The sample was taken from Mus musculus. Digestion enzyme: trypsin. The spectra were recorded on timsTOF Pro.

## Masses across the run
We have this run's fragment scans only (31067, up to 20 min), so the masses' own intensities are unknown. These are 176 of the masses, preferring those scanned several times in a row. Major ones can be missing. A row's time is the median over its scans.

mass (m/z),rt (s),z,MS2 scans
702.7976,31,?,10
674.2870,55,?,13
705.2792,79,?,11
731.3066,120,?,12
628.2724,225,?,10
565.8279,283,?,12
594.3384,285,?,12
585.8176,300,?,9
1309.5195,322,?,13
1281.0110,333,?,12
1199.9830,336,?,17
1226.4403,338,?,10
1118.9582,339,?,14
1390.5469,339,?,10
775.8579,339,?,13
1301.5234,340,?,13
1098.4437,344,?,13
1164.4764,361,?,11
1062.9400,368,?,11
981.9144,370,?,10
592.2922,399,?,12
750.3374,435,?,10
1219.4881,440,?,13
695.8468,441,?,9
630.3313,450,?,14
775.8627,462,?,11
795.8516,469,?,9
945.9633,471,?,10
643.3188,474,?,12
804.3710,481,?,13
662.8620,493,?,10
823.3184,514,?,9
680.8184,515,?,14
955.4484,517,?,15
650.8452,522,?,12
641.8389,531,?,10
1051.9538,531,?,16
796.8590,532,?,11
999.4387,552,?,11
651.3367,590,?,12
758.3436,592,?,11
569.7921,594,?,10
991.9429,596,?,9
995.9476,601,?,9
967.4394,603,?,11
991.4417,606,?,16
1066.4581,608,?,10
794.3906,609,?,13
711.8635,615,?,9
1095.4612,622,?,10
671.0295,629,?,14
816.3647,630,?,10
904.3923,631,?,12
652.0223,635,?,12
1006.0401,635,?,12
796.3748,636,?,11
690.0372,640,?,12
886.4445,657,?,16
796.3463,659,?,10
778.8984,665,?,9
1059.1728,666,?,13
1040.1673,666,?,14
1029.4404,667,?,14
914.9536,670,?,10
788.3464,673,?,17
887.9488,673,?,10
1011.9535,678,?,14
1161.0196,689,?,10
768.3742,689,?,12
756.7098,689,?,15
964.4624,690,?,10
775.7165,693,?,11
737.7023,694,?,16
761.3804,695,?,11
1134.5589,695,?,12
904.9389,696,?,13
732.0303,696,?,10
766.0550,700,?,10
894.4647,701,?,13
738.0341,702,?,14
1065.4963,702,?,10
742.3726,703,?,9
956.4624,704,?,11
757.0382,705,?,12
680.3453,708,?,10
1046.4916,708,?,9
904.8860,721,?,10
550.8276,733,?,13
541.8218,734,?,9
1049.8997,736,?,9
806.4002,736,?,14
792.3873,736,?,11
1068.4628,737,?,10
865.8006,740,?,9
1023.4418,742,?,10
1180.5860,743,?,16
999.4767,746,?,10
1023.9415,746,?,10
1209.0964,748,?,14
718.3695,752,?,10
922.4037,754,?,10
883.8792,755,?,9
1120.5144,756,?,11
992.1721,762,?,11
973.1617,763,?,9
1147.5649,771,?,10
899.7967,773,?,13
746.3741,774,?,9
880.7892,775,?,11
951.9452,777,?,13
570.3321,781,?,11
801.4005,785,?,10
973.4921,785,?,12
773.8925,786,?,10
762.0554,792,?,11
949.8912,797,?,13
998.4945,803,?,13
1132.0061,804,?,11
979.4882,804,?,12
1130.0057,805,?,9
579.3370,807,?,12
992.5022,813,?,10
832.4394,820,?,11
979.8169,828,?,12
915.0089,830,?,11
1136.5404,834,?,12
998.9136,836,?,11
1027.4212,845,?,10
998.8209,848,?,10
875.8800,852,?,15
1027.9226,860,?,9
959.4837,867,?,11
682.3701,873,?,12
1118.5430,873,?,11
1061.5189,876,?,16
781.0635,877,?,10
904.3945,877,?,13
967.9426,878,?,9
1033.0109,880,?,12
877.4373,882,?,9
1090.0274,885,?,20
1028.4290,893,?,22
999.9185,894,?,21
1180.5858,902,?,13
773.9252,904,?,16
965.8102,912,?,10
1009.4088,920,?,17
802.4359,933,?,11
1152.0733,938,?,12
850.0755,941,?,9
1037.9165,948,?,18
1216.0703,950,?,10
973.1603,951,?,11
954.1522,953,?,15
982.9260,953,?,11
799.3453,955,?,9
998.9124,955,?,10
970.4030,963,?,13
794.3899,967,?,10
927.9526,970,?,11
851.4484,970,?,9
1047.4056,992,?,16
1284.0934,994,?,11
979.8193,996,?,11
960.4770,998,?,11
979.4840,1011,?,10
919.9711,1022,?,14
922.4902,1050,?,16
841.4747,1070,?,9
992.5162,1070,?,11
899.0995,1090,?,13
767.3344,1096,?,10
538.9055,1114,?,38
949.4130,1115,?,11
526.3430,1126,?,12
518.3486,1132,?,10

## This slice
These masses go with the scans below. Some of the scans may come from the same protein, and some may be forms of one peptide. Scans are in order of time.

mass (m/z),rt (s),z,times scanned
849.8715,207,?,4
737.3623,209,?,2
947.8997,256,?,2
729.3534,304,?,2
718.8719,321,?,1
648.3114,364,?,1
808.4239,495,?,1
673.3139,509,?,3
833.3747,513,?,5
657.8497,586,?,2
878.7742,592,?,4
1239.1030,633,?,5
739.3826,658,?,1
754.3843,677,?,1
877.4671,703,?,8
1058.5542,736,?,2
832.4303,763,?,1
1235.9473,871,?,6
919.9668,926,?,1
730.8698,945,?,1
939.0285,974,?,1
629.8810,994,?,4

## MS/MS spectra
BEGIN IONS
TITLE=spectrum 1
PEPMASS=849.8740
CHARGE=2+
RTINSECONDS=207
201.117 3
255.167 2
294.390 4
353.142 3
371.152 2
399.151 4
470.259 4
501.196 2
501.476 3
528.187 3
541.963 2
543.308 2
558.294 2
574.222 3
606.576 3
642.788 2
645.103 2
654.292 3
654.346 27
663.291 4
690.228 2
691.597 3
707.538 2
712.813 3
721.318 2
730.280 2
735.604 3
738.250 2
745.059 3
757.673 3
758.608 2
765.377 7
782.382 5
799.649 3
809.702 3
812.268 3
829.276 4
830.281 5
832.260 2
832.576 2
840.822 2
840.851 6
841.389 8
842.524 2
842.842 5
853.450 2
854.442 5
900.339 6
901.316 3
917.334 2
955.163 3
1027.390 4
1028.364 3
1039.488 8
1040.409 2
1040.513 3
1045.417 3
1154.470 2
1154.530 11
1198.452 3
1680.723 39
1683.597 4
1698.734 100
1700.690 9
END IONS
Candidates:
1. QESAEDGEAQPSPEPK [high]
Source protein: Protamine-3 (Prm3, Q62100)
Annotation: 399.151: b(4)-NH3 | 470.259: y(4) | 528.187: b(5)-NH3 | 654.346: y(6) | 712.813: y(14)-NH3^2+ | 721.318: y(14)^2+ | 765.377: y(7)-NH3 | 829.276: b(8)-NH3 | 853.450: y(8) | 900.339: b(9)-NH3 | 917.334: b(9) | 1027.390: b(10)-H2O | 1028.364: b(10)-NH3 | 1039.488: y(10) | 1045.417: b(10) | 1154.530: y(11) | 1698.734: precursor

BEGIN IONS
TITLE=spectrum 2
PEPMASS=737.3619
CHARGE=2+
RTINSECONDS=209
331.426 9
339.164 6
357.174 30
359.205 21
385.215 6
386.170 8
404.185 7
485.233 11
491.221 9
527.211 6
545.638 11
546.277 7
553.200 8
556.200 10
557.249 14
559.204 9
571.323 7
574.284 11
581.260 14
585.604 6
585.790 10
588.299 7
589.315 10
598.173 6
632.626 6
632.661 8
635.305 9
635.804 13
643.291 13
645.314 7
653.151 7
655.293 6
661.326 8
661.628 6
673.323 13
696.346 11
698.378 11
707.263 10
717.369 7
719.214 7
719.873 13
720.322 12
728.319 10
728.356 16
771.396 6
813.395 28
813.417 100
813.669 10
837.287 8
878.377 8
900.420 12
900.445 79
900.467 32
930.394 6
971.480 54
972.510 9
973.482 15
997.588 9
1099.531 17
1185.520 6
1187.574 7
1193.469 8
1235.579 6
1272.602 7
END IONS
Candidates:
1. VSTSQASPQSAASPR [high]
Source protein: RB1-inducible coiled-coil protein 1 (Rb1cc1, Q9ESK9)
Annotation: 357.174: b(4)-H2O | 359.205: y(3) | 485.233: b(5)-H2O | 557.249: b(6)-NH3 | 574.284: b(6) | 588.299: y(6) | 635.305: y(13)-H2O^2+ | 635.804: y(13)-NH3^2+ | 643.291: b(7)-H2O | 661.326: b(7) | 728.356: precursor-H2O^2+ | 813.417: y(8) | 900.445: y(9) | 971.480: y(10) | 1099.531: y(11) | 1185.520: b(13)-NH3

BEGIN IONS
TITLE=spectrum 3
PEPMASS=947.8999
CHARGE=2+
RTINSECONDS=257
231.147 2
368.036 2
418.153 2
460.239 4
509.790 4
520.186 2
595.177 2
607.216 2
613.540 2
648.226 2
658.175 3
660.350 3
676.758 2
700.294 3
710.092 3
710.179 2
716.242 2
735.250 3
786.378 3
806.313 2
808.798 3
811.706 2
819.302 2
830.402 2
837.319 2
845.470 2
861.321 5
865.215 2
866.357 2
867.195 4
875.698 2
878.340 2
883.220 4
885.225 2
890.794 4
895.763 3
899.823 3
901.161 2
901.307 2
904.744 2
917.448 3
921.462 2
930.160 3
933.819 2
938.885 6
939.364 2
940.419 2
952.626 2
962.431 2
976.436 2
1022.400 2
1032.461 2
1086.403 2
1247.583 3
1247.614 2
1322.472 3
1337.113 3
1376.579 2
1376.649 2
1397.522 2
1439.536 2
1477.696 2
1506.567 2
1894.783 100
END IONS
Candidates:
1. C[+57.0215]QETESNEEQSISPEK [high]
Source protein: A-kinase anchor protein 12 (Akap12, Q9WTQ5)
Annotation: 460.239: y(4) | 648.226: b(5) | 660.350: y(6) | 735.250: b(6) | 917.448: y(8) | 938.885: precursor-H2O^2+ | 1247.583: y(11) | 1322.472: b(11) | 1894.783: precursor

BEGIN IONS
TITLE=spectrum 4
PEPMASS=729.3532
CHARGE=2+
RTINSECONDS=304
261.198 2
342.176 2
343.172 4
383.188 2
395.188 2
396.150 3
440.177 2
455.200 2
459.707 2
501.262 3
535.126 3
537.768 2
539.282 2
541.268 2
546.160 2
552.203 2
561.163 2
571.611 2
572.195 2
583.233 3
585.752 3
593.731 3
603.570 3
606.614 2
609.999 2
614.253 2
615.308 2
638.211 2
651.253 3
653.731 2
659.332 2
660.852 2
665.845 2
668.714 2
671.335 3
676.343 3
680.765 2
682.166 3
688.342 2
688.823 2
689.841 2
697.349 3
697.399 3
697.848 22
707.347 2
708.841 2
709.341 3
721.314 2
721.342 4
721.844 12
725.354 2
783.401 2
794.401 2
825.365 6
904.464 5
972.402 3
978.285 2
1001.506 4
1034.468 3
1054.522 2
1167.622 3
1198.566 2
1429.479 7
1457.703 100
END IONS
Candidates:
1. NNLDPDRM[+15.9949]PEIK [high]
Source protein: Ecto-ADP-ribosyltransferase 3 (Art3, Q8R2G4)
Annotation: 342.176: b(3) | 440.177: b(4)-NH3 | 501.262: y(8)^2+ | 615.308: y(10)^2+ | 904.464: y(7) | 972.402: b(8) | 1001.506: y(8) | 1457.703: precursor

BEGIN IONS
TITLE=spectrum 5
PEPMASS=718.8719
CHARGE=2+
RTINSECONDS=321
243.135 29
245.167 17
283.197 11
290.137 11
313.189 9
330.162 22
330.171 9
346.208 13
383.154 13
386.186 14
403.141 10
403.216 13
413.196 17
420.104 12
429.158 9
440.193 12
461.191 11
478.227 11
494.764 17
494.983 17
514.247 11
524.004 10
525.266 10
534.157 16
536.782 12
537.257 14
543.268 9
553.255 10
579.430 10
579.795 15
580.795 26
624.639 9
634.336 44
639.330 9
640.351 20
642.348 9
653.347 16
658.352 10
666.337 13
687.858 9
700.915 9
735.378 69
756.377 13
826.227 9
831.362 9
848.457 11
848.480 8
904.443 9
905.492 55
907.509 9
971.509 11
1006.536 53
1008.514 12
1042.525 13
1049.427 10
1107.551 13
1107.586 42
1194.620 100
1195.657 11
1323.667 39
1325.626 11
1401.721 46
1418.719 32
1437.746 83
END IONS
Candidates:
1. IESTTGITTTTSPK [very high]
Source protein: RB1-inducible coiled-coil protein 1 (Rb1cc1, Q9ESK9)
Annotation: 243.135: b(2) | 313.189: y(3)-H2O | 330.162: b(3) | 413.196: b(4)-H2O | 494.764: y(10)-H2O^2+ | 514.247: b(5)-H2O | 634.336: y(6) | 735.378: y(7) | 848.480: y(8) | 905.492: y(9) | 1006.536: y(10) | 1107.586: y(11) | 1194.620: y(12) | 1323.667: y(13)

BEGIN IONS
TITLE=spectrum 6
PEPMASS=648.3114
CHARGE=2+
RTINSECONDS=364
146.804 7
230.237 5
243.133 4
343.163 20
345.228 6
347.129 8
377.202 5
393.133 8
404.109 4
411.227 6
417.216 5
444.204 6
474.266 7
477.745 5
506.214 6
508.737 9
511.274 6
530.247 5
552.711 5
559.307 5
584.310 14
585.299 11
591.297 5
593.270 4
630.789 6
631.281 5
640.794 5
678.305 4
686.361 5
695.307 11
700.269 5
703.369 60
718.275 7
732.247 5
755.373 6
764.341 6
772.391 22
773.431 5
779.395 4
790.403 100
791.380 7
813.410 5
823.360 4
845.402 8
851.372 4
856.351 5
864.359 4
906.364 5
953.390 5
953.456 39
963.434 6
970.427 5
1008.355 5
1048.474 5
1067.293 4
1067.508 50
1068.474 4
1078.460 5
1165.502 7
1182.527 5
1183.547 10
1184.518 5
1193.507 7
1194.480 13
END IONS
Candidates:
1. LDNYSTQELGR [very high]
Source protein: 5'-nucleotidase (Nt5e, Q61503)
Annotation: 243.133: internal-EL | 343.163: b(3) | 345.228: y(3) | 474.266: y(4) | 584.310: y(5)-H2O | 585.299: y(5)-NH3 | 703.369: y(6) | 772.391: y(7)-H2O | 790.403: y(7) | 953.456: y(8) | 1067.508: y(9) | 1165.502: y(10)-NH3 | 1182.527: y(10)

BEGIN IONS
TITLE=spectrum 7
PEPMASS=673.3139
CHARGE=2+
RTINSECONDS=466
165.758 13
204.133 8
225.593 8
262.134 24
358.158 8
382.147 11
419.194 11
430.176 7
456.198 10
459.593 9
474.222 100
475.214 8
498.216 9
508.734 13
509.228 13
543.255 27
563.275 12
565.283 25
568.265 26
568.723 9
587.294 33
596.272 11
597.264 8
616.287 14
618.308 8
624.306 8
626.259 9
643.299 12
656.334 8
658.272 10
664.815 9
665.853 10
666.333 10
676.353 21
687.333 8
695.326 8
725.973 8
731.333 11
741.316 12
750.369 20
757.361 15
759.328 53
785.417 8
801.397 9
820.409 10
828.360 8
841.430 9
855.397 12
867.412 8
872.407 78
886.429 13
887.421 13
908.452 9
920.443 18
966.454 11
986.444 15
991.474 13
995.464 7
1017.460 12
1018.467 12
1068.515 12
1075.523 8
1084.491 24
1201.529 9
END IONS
Candidates:
1. TDIEHYIPDDK [very high]
Source protein: Hyaluronidase PH-20 (Spam1, P48794)
Annotation: 358.158: internal-DIE | 474.222: y(4) | 508.734: y(8)^2+ | 543.255: internal-IEHY | 565.283: y(9)^2+ | 587.294: y(5) | 596.272: b(5) | 664.815: precursor-NH3^2+ | 731.333: a(6) | 741.316: b(6)-H2O | 750.369: y(6) | 759.328: b(6) | 872.407: b(7) | 887.421: y(7) | 1084.491: b(9)

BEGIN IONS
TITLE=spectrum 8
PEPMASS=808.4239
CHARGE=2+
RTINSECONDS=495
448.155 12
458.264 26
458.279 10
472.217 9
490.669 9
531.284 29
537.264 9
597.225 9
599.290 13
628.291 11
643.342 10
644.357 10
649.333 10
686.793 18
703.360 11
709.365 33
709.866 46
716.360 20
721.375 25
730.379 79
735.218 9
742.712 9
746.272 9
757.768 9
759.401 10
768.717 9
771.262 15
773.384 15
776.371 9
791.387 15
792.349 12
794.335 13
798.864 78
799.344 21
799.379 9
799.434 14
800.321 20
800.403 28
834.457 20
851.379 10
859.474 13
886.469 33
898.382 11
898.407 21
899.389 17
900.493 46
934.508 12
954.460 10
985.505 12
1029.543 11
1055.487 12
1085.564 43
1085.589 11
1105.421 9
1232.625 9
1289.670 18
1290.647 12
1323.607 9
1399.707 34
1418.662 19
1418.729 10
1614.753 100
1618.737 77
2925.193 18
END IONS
Candidates:
1. VVQGFGQGISGQPVSR [very high]
Source protein: IQ domain-containing protein N (Iqcn, A0A1D5RMD1)
Annotation: 458.279: y(4) | 531.284: b(5) | 643.342: y(6) | 709.365: y(14)^2+ | 709.866: y(14)^2+ M+1 | 716.360: b(7) | 730.379: y(7) | 773.384: b(8) | 799.434: precursor-H2O^2+ | 886.469: b(9) | 900.493: y(9) | 1085.564: y(11) | 1232.625: y(12) | 1289.670: y(13) | 1399.707: y(14)-H2O

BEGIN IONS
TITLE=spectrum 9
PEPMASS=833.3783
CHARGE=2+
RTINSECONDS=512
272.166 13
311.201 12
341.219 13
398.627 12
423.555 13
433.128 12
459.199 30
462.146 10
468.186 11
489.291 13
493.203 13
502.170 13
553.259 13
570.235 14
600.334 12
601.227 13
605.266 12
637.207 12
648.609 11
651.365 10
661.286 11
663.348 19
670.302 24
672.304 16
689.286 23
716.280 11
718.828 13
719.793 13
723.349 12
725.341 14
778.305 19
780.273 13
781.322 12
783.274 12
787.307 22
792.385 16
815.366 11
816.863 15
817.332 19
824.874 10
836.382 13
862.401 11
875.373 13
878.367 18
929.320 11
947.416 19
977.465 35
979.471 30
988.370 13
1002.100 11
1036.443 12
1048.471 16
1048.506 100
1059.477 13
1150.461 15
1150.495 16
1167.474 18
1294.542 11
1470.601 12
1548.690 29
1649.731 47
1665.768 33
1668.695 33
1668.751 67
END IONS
Candidates:
1. TENC[+57.0215]IANAEYIDPR [high]
Source protein: Ecto-ADP-ribosyltransferase 3 (Art3, Q8R2G4)
Annotation: 601.227: b(5)-NH3 | 663.348: y(5) | 689.286: b(6) | 792.385: y(6) | 824.874: precursor-NH3^2+ | 977.465: y(8) | 1048.506: y(9)

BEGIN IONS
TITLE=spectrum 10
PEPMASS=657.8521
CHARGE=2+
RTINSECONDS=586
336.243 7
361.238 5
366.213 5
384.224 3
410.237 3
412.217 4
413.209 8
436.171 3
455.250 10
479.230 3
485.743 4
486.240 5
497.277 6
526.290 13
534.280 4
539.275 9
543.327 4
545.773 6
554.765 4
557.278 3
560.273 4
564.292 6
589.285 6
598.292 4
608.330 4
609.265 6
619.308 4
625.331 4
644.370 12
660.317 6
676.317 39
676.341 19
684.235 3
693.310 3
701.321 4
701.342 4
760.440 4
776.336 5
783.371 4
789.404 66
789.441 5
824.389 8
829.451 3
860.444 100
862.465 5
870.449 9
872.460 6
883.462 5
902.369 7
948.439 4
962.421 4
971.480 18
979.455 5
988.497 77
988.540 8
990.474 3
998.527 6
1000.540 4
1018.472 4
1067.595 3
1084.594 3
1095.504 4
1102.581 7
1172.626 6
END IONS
Candidates:
1. AAAIQAISLDADR [very high]
Source protein: Semaphorin-7A (Sema7a, Q9QUR8)
Annotation: 384.224: internal-AAIQ | 455.250: b(5) | 485.743: y(9)-H2O^2+ | 486.240: y(9)-NH3^2+ | 526.290: b(6) | 589.285: y(5) | 676.317: y(6) | 789.404: y(7) | 860.444: y(8) | 971.480: y(9)-NH3 | 988.497: y(9) | 1172.626: y(11)

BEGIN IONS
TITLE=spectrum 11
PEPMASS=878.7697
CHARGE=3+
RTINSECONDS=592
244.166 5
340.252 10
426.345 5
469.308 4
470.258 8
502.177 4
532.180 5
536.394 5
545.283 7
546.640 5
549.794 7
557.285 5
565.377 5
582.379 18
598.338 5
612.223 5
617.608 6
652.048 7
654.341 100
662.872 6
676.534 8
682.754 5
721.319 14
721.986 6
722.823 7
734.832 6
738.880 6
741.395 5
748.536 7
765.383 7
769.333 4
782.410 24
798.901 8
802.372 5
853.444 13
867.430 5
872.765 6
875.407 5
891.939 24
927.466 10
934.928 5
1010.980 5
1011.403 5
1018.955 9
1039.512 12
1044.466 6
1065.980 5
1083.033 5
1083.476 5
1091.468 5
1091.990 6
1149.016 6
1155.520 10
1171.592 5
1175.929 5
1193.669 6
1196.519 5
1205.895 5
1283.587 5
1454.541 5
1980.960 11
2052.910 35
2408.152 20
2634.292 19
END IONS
Compared with scan 1, this peptide measures about 935.55 Da heavier. Shared peaks include that scan's y(4), y(6), y(8) and y(14)^2+. Shifted by that mass: that scan's b(10) to 1980.960 (b(18) here).
Candidates:
1. LLLLEPEKQESAEDGEAQPSPEPK [high]
Source protein: Protamine-3 (Prm3, Q62100)
Annotation: 244.166: y(2) | 340.252: b(3) | 470.258: y(4) | 557.285: y(5) | 582.379: b(5) | 654.341: y(6) | 721.319: y(14)^2+ | 765.383: y(7)-NH3 | 782.410: y(7) | 853.444: y(8) | 872.765: precursor-H2O^3+ | 1039.512: y(10) | 1083.033: b(20)^2+ | 1091.468: y(20)^2+ | 1193.669: b(10) | 1283.587: y(12) | 1980.960: b(18) | 2052.910: y(19) | 2408.152: y(22) | 2634.292: precursor

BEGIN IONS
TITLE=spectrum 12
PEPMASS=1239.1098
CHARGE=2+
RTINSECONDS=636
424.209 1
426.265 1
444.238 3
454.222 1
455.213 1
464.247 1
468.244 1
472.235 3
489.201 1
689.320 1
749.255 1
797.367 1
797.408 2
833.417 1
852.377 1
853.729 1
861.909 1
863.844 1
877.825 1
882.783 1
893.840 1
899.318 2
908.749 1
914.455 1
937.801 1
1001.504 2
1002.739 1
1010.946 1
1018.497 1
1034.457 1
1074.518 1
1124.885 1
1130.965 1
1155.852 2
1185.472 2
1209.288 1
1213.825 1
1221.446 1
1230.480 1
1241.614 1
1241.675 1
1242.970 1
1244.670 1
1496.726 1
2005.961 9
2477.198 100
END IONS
Candidates:
1. AAETVPDLPSPPTEAPAPASNTSTR [high]
Source protein: TOM1-like protein 2 (Tom1l2, Q5SRX1)
Annotation: 454.222: b(5)-H2O | 464.247: y(4) | 472.235: b(5) | 797.408: b(8) | 833.417: y(8) | 1001.504: y(10) | 1496.726: y(15) | 2005.961: y(20)

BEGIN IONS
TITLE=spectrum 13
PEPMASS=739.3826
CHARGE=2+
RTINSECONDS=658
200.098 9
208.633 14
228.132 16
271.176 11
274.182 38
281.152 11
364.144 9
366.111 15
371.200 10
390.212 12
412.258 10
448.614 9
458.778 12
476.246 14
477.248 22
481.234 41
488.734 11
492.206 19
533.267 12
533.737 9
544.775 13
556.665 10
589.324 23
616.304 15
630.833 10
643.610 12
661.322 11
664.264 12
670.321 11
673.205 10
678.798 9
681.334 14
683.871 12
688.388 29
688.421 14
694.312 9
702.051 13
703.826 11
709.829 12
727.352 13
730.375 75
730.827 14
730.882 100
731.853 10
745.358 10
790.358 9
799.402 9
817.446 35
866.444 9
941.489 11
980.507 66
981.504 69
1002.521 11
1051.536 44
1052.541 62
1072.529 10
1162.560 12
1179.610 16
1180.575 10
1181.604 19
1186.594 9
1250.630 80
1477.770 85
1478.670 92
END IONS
Candidates:
1. QVAQAYEVLSDVR [very high]
Source protein: DnaJ homolog subfamily B member 3 (Dnajb3, O35723)
Annotation: 228.132: b(2) | 271.176: a(3) | 274.182: y(2) | 371.200: y(3)-H2O | 476.246: y(4) | 481.234: b(5)-NH3 | 492.206: internal-QAYE | 589.324: y(5) | 661.322: b(6) | 688.388: y(6) | 730.375: precursor-H2O^2+ | 730.882: precursor-NH3^2+ | 790.358: b(7) | 817.446: y(7) | 980.507: y(8) | 981.504: y(8) M+1 | 1002.521: b(9) | 1051.536: y(9) | 1072.529: b(10)-NH3 | 1162.560: y(10)-NH3 | 1179.610: y(10) | 1186.594: b(11)-H2O | 1250.630: y(11)

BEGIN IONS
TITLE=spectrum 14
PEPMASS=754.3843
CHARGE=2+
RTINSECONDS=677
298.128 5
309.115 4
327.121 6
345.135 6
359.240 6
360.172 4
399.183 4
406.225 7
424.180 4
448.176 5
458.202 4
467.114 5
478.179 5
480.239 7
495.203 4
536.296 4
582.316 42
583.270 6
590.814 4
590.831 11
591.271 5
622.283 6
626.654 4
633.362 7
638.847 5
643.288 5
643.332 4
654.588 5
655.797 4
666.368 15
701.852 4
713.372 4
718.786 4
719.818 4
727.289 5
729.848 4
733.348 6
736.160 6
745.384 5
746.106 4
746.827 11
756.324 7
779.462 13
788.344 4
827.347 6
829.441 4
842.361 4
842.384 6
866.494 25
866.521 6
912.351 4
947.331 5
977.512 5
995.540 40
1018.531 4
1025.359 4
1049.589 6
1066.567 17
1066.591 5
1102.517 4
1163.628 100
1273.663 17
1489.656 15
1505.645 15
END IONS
Candidates:
1. ESQPAESLLFATSK [very high]
Source protein: Spermatogenesis-associated protein 33 (Spata33, Q8C624)
Annotation: 327.121: b(3)-H2O | 345.135: b(3) | 406.225: y(4) | 424.180: b(4)-H2O | 582.316: y(11)^2+ | 666.368: y(6) | 745.384: precursor-H2O^2+ | 779.462: y(7) | 842.384: b(8) | 866.494: y(8) | 977.512: y(9)-H2O | 995.540: y(9) | 1066.567: y(10) | 1102.517: b(10) | 1163.628: y(11) | 1273.663: y(12)-H2O

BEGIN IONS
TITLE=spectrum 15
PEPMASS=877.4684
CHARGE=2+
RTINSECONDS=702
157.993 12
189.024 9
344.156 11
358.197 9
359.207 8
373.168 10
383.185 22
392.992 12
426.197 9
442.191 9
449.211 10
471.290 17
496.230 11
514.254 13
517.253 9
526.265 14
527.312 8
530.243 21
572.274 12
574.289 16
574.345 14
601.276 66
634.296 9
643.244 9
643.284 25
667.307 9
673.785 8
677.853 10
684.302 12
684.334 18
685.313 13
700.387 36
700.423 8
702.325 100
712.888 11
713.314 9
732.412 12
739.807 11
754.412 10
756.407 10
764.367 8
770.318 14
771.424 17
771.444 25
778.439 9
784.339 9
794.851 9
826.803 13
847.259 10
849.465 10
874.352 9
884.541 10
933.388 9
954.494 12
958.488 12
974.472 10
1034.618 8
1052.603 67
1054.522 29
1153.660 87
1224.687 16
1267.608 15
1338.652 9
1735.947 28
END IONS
Candidates:
1. DITAEATPALAQTLPGGK [high]
Source protein: A-kinase anchor protein 12 (Akap12, Q9WTQ5)
Annotation: 373.168: internal-TAEA | 383.185: b(4)-H2O | 471.290: y(5) | 530.243: b(5) | 601.276: b(6) | 700.387: y(7) | 702.325: b(7) | 712.888: y(15)^2+ | 754.412: y(8)-NH3 | 771.424: y(8) | 1052.603: y(11) | 1054.522: b(11) | 1153.660: y(12) | 1224.687: y(13)

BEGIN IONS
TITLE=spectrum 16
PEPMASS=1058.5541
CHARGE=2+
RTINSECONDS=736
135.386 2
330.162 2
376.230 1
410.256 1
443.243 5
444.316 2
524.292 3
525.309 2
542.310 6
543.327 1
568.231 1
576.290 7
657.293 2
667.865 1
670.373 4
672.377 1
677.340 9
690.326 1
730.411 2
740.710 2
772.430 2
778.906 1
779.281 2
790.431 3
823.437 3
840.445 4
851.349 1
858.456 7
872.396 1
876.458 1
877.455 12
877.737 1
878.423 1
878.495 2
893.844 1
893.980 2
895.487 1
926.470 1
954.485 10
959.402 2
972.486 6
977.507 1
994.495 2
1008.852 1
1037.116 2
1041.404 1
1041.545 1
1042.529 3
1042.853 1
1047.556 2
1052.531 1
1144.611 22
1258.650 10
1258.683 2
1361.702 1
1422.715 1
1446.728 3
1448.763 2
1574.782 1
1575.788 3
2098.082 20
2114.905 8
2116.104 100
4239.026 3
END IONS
Candidates:
1. SIELVQSTNPGLSITEATQK [very high]
Source protein: Hyaluronidase PH-20 (Spam1, P48794)
Annotation: 330.162: b(3) | 443.243: b(4) | 524.292: y(10)^2+ | 542.310: b(5) | 576.290: y(5) | 670.373: b(6) | 677.340: y(6) | 778.906: y(15)-H2O^2+ | 790.431: y(7) | 840.445: b(8)-H2O | 858.456: b(8) | 877.455: y(8) | 893.980: y(17)^2+ | 954.485: b(9)-H2O | 972.486: b(9) | 1047.556: y(10) | 1052.531: b(10)-NH3 | 1144.611: y(11) | 1258.650: y(12) | 1422.715: b(14)-NH3 | 1446.728: y(14) | 1574.782: y(15) | 2116.104: precursor

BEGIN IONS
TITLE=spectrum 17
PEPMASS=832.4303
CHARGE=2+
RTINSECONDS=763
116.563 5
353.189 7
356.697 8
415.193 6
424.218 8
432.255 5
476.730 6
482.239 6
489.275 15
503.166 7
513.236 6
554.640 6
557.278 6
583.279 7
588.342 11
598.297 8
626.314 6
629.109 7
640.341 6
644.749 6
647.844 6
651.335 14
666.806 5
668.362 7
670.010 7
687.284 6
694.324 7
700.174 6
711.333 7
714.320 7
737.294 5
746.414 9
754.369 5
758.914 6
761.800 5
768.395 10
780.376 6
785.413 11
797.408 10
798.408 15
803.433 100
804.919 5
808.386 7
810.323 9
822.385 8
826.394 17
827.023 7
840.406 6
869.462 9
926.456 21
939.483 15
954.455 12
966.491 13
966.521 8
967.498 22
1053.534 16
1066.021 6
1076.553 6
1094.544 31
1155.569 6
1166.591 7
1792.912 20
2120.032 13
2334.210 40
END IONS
Candidates:
1. FGRHAAGAVWHEVAR [moderate]
Source protein: Coiled-coil domain-containing protein 85C (Ccdc85c, E9Q6B2), if the peptide is right
Annotation: 640.341: b(6) | 768.395: b(8) | 780.376: y(6)-NH3 | 797.408: y(6) | 967.498: y(8) | 1053.534: b(10) | 1166.591: y(11)

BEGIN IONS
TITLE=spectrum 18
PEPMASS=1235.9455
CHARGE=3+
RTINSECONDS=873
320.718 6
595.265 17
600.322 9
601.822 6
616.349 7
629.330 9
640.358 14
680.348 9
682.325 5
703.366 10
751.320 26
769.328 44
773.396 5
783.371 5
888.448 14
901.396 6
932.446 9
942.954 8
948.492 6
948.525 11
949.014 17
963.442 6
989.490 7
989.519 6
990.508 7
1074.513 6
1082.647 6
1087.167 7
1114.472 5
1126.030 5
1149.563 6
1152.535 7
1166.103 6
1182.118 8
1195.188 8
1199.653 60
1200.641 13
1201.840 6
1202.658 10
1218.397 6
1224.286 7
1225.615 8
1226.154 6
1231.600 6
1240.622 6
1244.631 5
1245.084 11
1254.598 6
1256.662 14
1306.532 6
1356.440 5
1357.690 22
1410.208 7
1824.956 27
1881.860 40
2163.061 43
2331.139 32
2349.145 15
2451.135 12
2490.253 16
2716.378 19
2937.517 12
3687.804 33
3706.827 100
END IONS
Candidates:
1. TTAGTYSSPPPASYSTLQAPALSVTGPITANSEQIAR [high]
Source protein: TOM1-like protein 2 (Tom1l2, Q5SRX1)
Annotation: 595.265: b(6) | 600.322: y(11)^2+ | 616.349: y(5) | 703.366: y(6) | 751.320: b(8)-H2O | 769.328: b(8) | 888.448: y(8) | 948.525: y(19)^2+ | 963.442: b(10) | 989.490: y(9) | 1199.653: y(11) | 1244.631: y(24)^2+ | 1256.662: y(12) | 1357.690: y(13) | 1824.956: y(18) | 1881.860: b(19) | 2163.061: b(22) | 2331.139: b(24)-H2O | 2349.145: b(24) | 2490.253: b(26)-NH3 | 2937.517: y(29)

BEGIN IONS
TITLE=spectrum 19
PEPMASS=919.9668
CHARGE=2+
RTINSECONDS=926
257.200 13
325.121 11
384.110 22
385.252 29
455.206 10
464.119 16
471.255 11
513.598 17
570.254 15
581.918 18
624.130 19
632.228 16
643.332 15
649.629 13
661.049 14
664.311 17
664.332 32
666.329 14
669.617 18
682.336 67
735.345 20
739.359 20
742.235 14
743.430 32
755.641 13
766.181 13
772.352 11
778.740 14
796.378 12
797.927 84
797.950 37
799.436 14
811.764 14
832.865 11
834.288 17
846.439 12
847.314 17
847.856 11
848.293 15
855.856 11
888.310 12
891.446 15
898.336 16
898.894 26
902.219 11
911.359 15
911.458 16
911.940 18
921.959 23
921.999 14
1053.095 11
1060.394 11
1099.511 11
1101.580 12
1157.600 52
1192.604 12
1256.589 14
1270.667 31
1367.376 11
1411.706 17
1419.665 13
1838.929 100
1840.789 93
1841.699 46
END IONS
Candidates:
1. EDPLNLGGGGWASSIPLR [high]
Source protein: Coiled-coil domain-containing glutamate-rich protein 1 (Ccer1, Q9CQL2)
Annotation: 385.252: y(3) | 455.206: b(4) | 664.332: b(6)-H2O | 682.336: b(6) | 739.359: b(7) | 743.430: y(7) | 796.378: b(8) | 797.927: y(16)^2+ | 846.439: y(17)-H2O^2+ | 911.458: precursor-NH3^2+ | 1157.600: y(12) | 1270.667: y(13) | 1838.929: precursor

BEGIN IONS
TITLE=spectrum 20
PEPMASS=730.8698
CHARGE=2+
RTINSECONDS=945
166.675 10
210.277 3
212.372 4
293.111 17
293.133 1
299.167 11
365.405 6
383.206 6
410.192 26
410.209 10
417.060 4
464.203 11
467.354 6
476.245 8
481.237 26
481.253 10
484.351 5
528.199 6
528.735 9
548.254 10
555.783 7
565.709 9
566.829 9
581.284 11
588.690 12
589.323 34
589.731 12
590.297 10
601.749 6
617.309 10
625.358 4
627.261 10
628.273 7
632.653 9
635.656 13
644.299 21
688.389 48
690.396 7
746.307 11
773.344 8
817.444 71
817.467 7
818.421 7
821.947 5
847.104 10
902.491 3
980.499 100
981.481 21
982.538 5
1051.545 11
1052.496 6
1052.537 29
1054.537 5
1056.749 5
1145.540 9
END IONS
Compared with scan 13, this peptide measures about 17.03 Da lighter. Recurring here: that scan's y(4), y(5), y(6), y(7), y(8) and y(9). Moved by the same mass: scan 13's b(6) to 644.299, b(7) to 773.344.
Candidates:
1. [-17.0265]-QVAQAYEVLSDVR [very high]
Source protein: DnaJ homolog subfamily B member 3 (Dnajb3, O35723)
Annotation: 293.111: internal-YE | 410.209: b(4) | 464.203: b(5)-NH3 | 476.245: y(4) | 481.237: b(5) | 581.284: y(10)-H2O^2+ | 589.323: y(5) | 590.297: y(10)^2+ | 617.309: y(11)-NH3^2+ | 627.261: b(6)-NH3 | 644.299: b(6) | 688.389: y(6) | 773.344: b(7) | 817.444: y(7) | 980.499: y(8) | 1051.545: y(9) | 1054.537: b(10)-H2O

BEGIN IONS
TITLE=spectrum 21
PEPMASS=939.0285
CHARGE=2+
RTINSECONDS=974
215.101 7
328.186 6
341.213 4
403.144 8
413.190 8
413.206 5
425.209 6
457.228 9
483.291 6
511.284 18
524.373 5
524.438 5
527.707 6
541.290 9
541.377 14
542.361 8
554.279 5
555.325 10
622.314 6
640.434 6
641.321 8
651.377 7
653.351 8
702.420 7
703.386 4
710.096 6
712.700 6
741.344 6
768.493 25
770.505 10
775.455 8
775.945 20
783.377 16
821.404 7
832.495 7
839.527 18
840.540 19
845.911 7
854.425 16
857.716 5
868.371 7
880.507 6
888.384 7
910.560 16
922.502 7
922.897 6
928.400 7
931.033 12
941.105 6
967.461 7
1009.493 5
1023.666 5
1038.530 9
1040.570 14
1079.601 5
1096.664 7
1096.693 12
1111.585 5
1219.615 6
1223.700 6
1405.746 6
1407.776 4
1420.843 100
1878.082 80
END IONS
Candidates:
1. DVLEPTQALAAGAVPILAK [very high]
Source protein: A-kinase anchor protein 12 (Akap12, Q9WTQ5)
Annotation: 215.101: b(2) | 328.186: b(3) | 457.228: b(4) | 511.284: internal-PTQAL | 541.377: y(5) | 554.279: b(5) | 640.434: y(6) | 702.420: y(15)-NH3^2+ | 768.493: y(8) | 775.455: y(16)^2+ | 783.377: b(7) | 839.527: y(9) | 854.425: b(8) | 910.560: y(10) | 1023.666: y(11) | 1038.530: b(10) | 1219.615: b(13)-H2O | 1420.843: y(15)

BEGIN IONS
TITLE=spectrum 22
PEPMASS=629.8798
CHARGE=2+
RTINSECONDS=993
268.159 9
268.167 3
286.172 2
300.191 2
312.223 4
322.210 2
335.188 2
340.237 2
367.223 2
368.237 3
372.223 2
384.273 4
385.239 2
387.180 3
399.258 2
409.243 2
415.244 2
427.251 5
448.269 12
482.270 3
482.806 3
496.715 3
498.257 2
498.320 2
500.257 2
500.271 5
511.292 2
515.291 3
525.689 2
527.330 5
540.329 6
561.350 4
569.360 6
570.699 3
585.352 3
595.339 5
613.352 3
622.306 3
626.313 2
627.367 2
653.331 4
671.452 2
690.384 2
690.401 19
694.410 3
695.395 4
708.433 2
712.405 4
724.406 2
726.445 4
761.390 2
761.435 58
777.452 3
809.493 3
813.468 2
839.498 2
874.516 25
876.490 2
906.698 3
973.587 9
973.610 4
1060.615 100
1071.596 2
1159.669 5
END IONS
Candidates:
1. VVSVIAELLSTK [very high]
Source protein: Unconventional myosin-Id (Myo1d, Q5SYD0)
Annotation: 268.167: b(3)-H2O | 286.172: b(3) | 300.191: internal-SVI | 335.188: y(3) | 367.223: b(4)-H2O | 372.223: y(7)-H2O^2+ | 385.239: b(4) | 399.258: internal-VSVI | 427.251: internal-IAEL | 448.269: y(4) | 498.320: b(5) | 561.350: y(5) | 569.360: b(6) | 690.401: y(6) | 761.435: y(7) | 874.516: y(8) | 973.587: y(9) | 1060.615: y(10) | 1159.669: y(11)

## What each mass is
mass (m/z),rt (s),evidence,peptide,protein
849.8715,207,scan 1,QESAEDGEAQPSPEPK,Prm3
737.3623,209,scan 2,VSTSQASPQSAASPR,Rb1cc1
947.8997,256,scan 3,C[+57.0215]QETESNEEQSISPEK,Akap12
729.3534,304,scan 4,NNLDPDRM[+15.9949]PEIK,Art3
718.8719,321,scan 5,IESTTGITTTTSPK,Rb1cc1
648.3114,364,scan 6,LDNYSTQELGR,Nt5e
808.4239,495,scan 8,VVQGFGQGISGQPVSR,Iqcn
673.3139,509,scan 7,TDIEHYIPDDK,Spam1
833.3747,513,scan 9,TENC[+57.0215]IANAEYIDPR,Art3
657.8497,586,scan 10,AAAIQAISLDADR,Sema7a
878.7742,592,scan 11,LLLLEPEKQESAEDGEAQPSPEPK,Prm3
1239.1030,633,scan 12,AAETVPDLPSPPTEAPAPASNTSTR,Tom1l2
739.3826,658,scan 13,QVAQAYEVLSDVR,Dnajb3
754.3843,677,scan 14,ESQPAESLLFATSK,Spata33
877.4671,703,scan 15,DITAEATPALAQTLPGGK,Akap12
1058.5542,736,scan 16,SIELVQSTNPGLSITEATQK,Spam1
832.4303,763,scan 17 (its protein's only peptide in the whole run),FGRHAAGAVWHEVAR (uncertain),"Ccdc85c, if the peptide is right (rests on one peptide)"
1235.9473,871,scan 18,TTAGTYSSPPPASYSTLQAPALSVTGPITANSEQIAR,Tom1l2
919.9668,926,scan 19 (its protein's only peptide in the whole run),EDPLNLGGGGWASSIPLR,Ccer1 (rests on one peptide)
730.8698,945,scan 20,[-17.0265]-QVAQAYEVLSDVR,Dnajb3
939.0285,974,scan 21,DVLEPTQALAAGAVPILAK,Akap12
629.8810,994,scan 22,VVSVIAELLSTK,Myo1d

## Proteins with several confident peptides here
- Scans 1 and 11: 2 peptides of Protamine-3 (Prm3, Q62100). These scans cover residues 74-97 of its 101 residues.
- Scans 2 and 5: 2 peptides of RB1-inducible coiled-coil protein 1 (Rb1cc1, Q9ESK9). These scans cover residues 640-668 of its 1588 residues.
- Scans 3, 15 and 21: 3 peptides of A-kinase anchor protein 12 (Akap12, Q9WTQ5). These scans cover residues 920-937, 1208-1226 and 1280-1295 of its 1684 residues.
- Scans 4 and 9: 2 peptides of Ecto-ADP-ribosyltransferase 3 (Art3, Q8R2G4). These scans cover residues 263-276 and 294-305 of its 371 residues.
- Scans 7 and 16: 2 peptides of Hyaluronidase PH-20 (Spam1, P48794). These scans cover residues 128-138 and 167-186 of its 512 residues.
- Scans 12 and 18: 2 peptides of TOM1-like protein 2 (Tom1l2, Q5SRX1). These scans cover residues 187-223 and 470-494 of its 507 residues.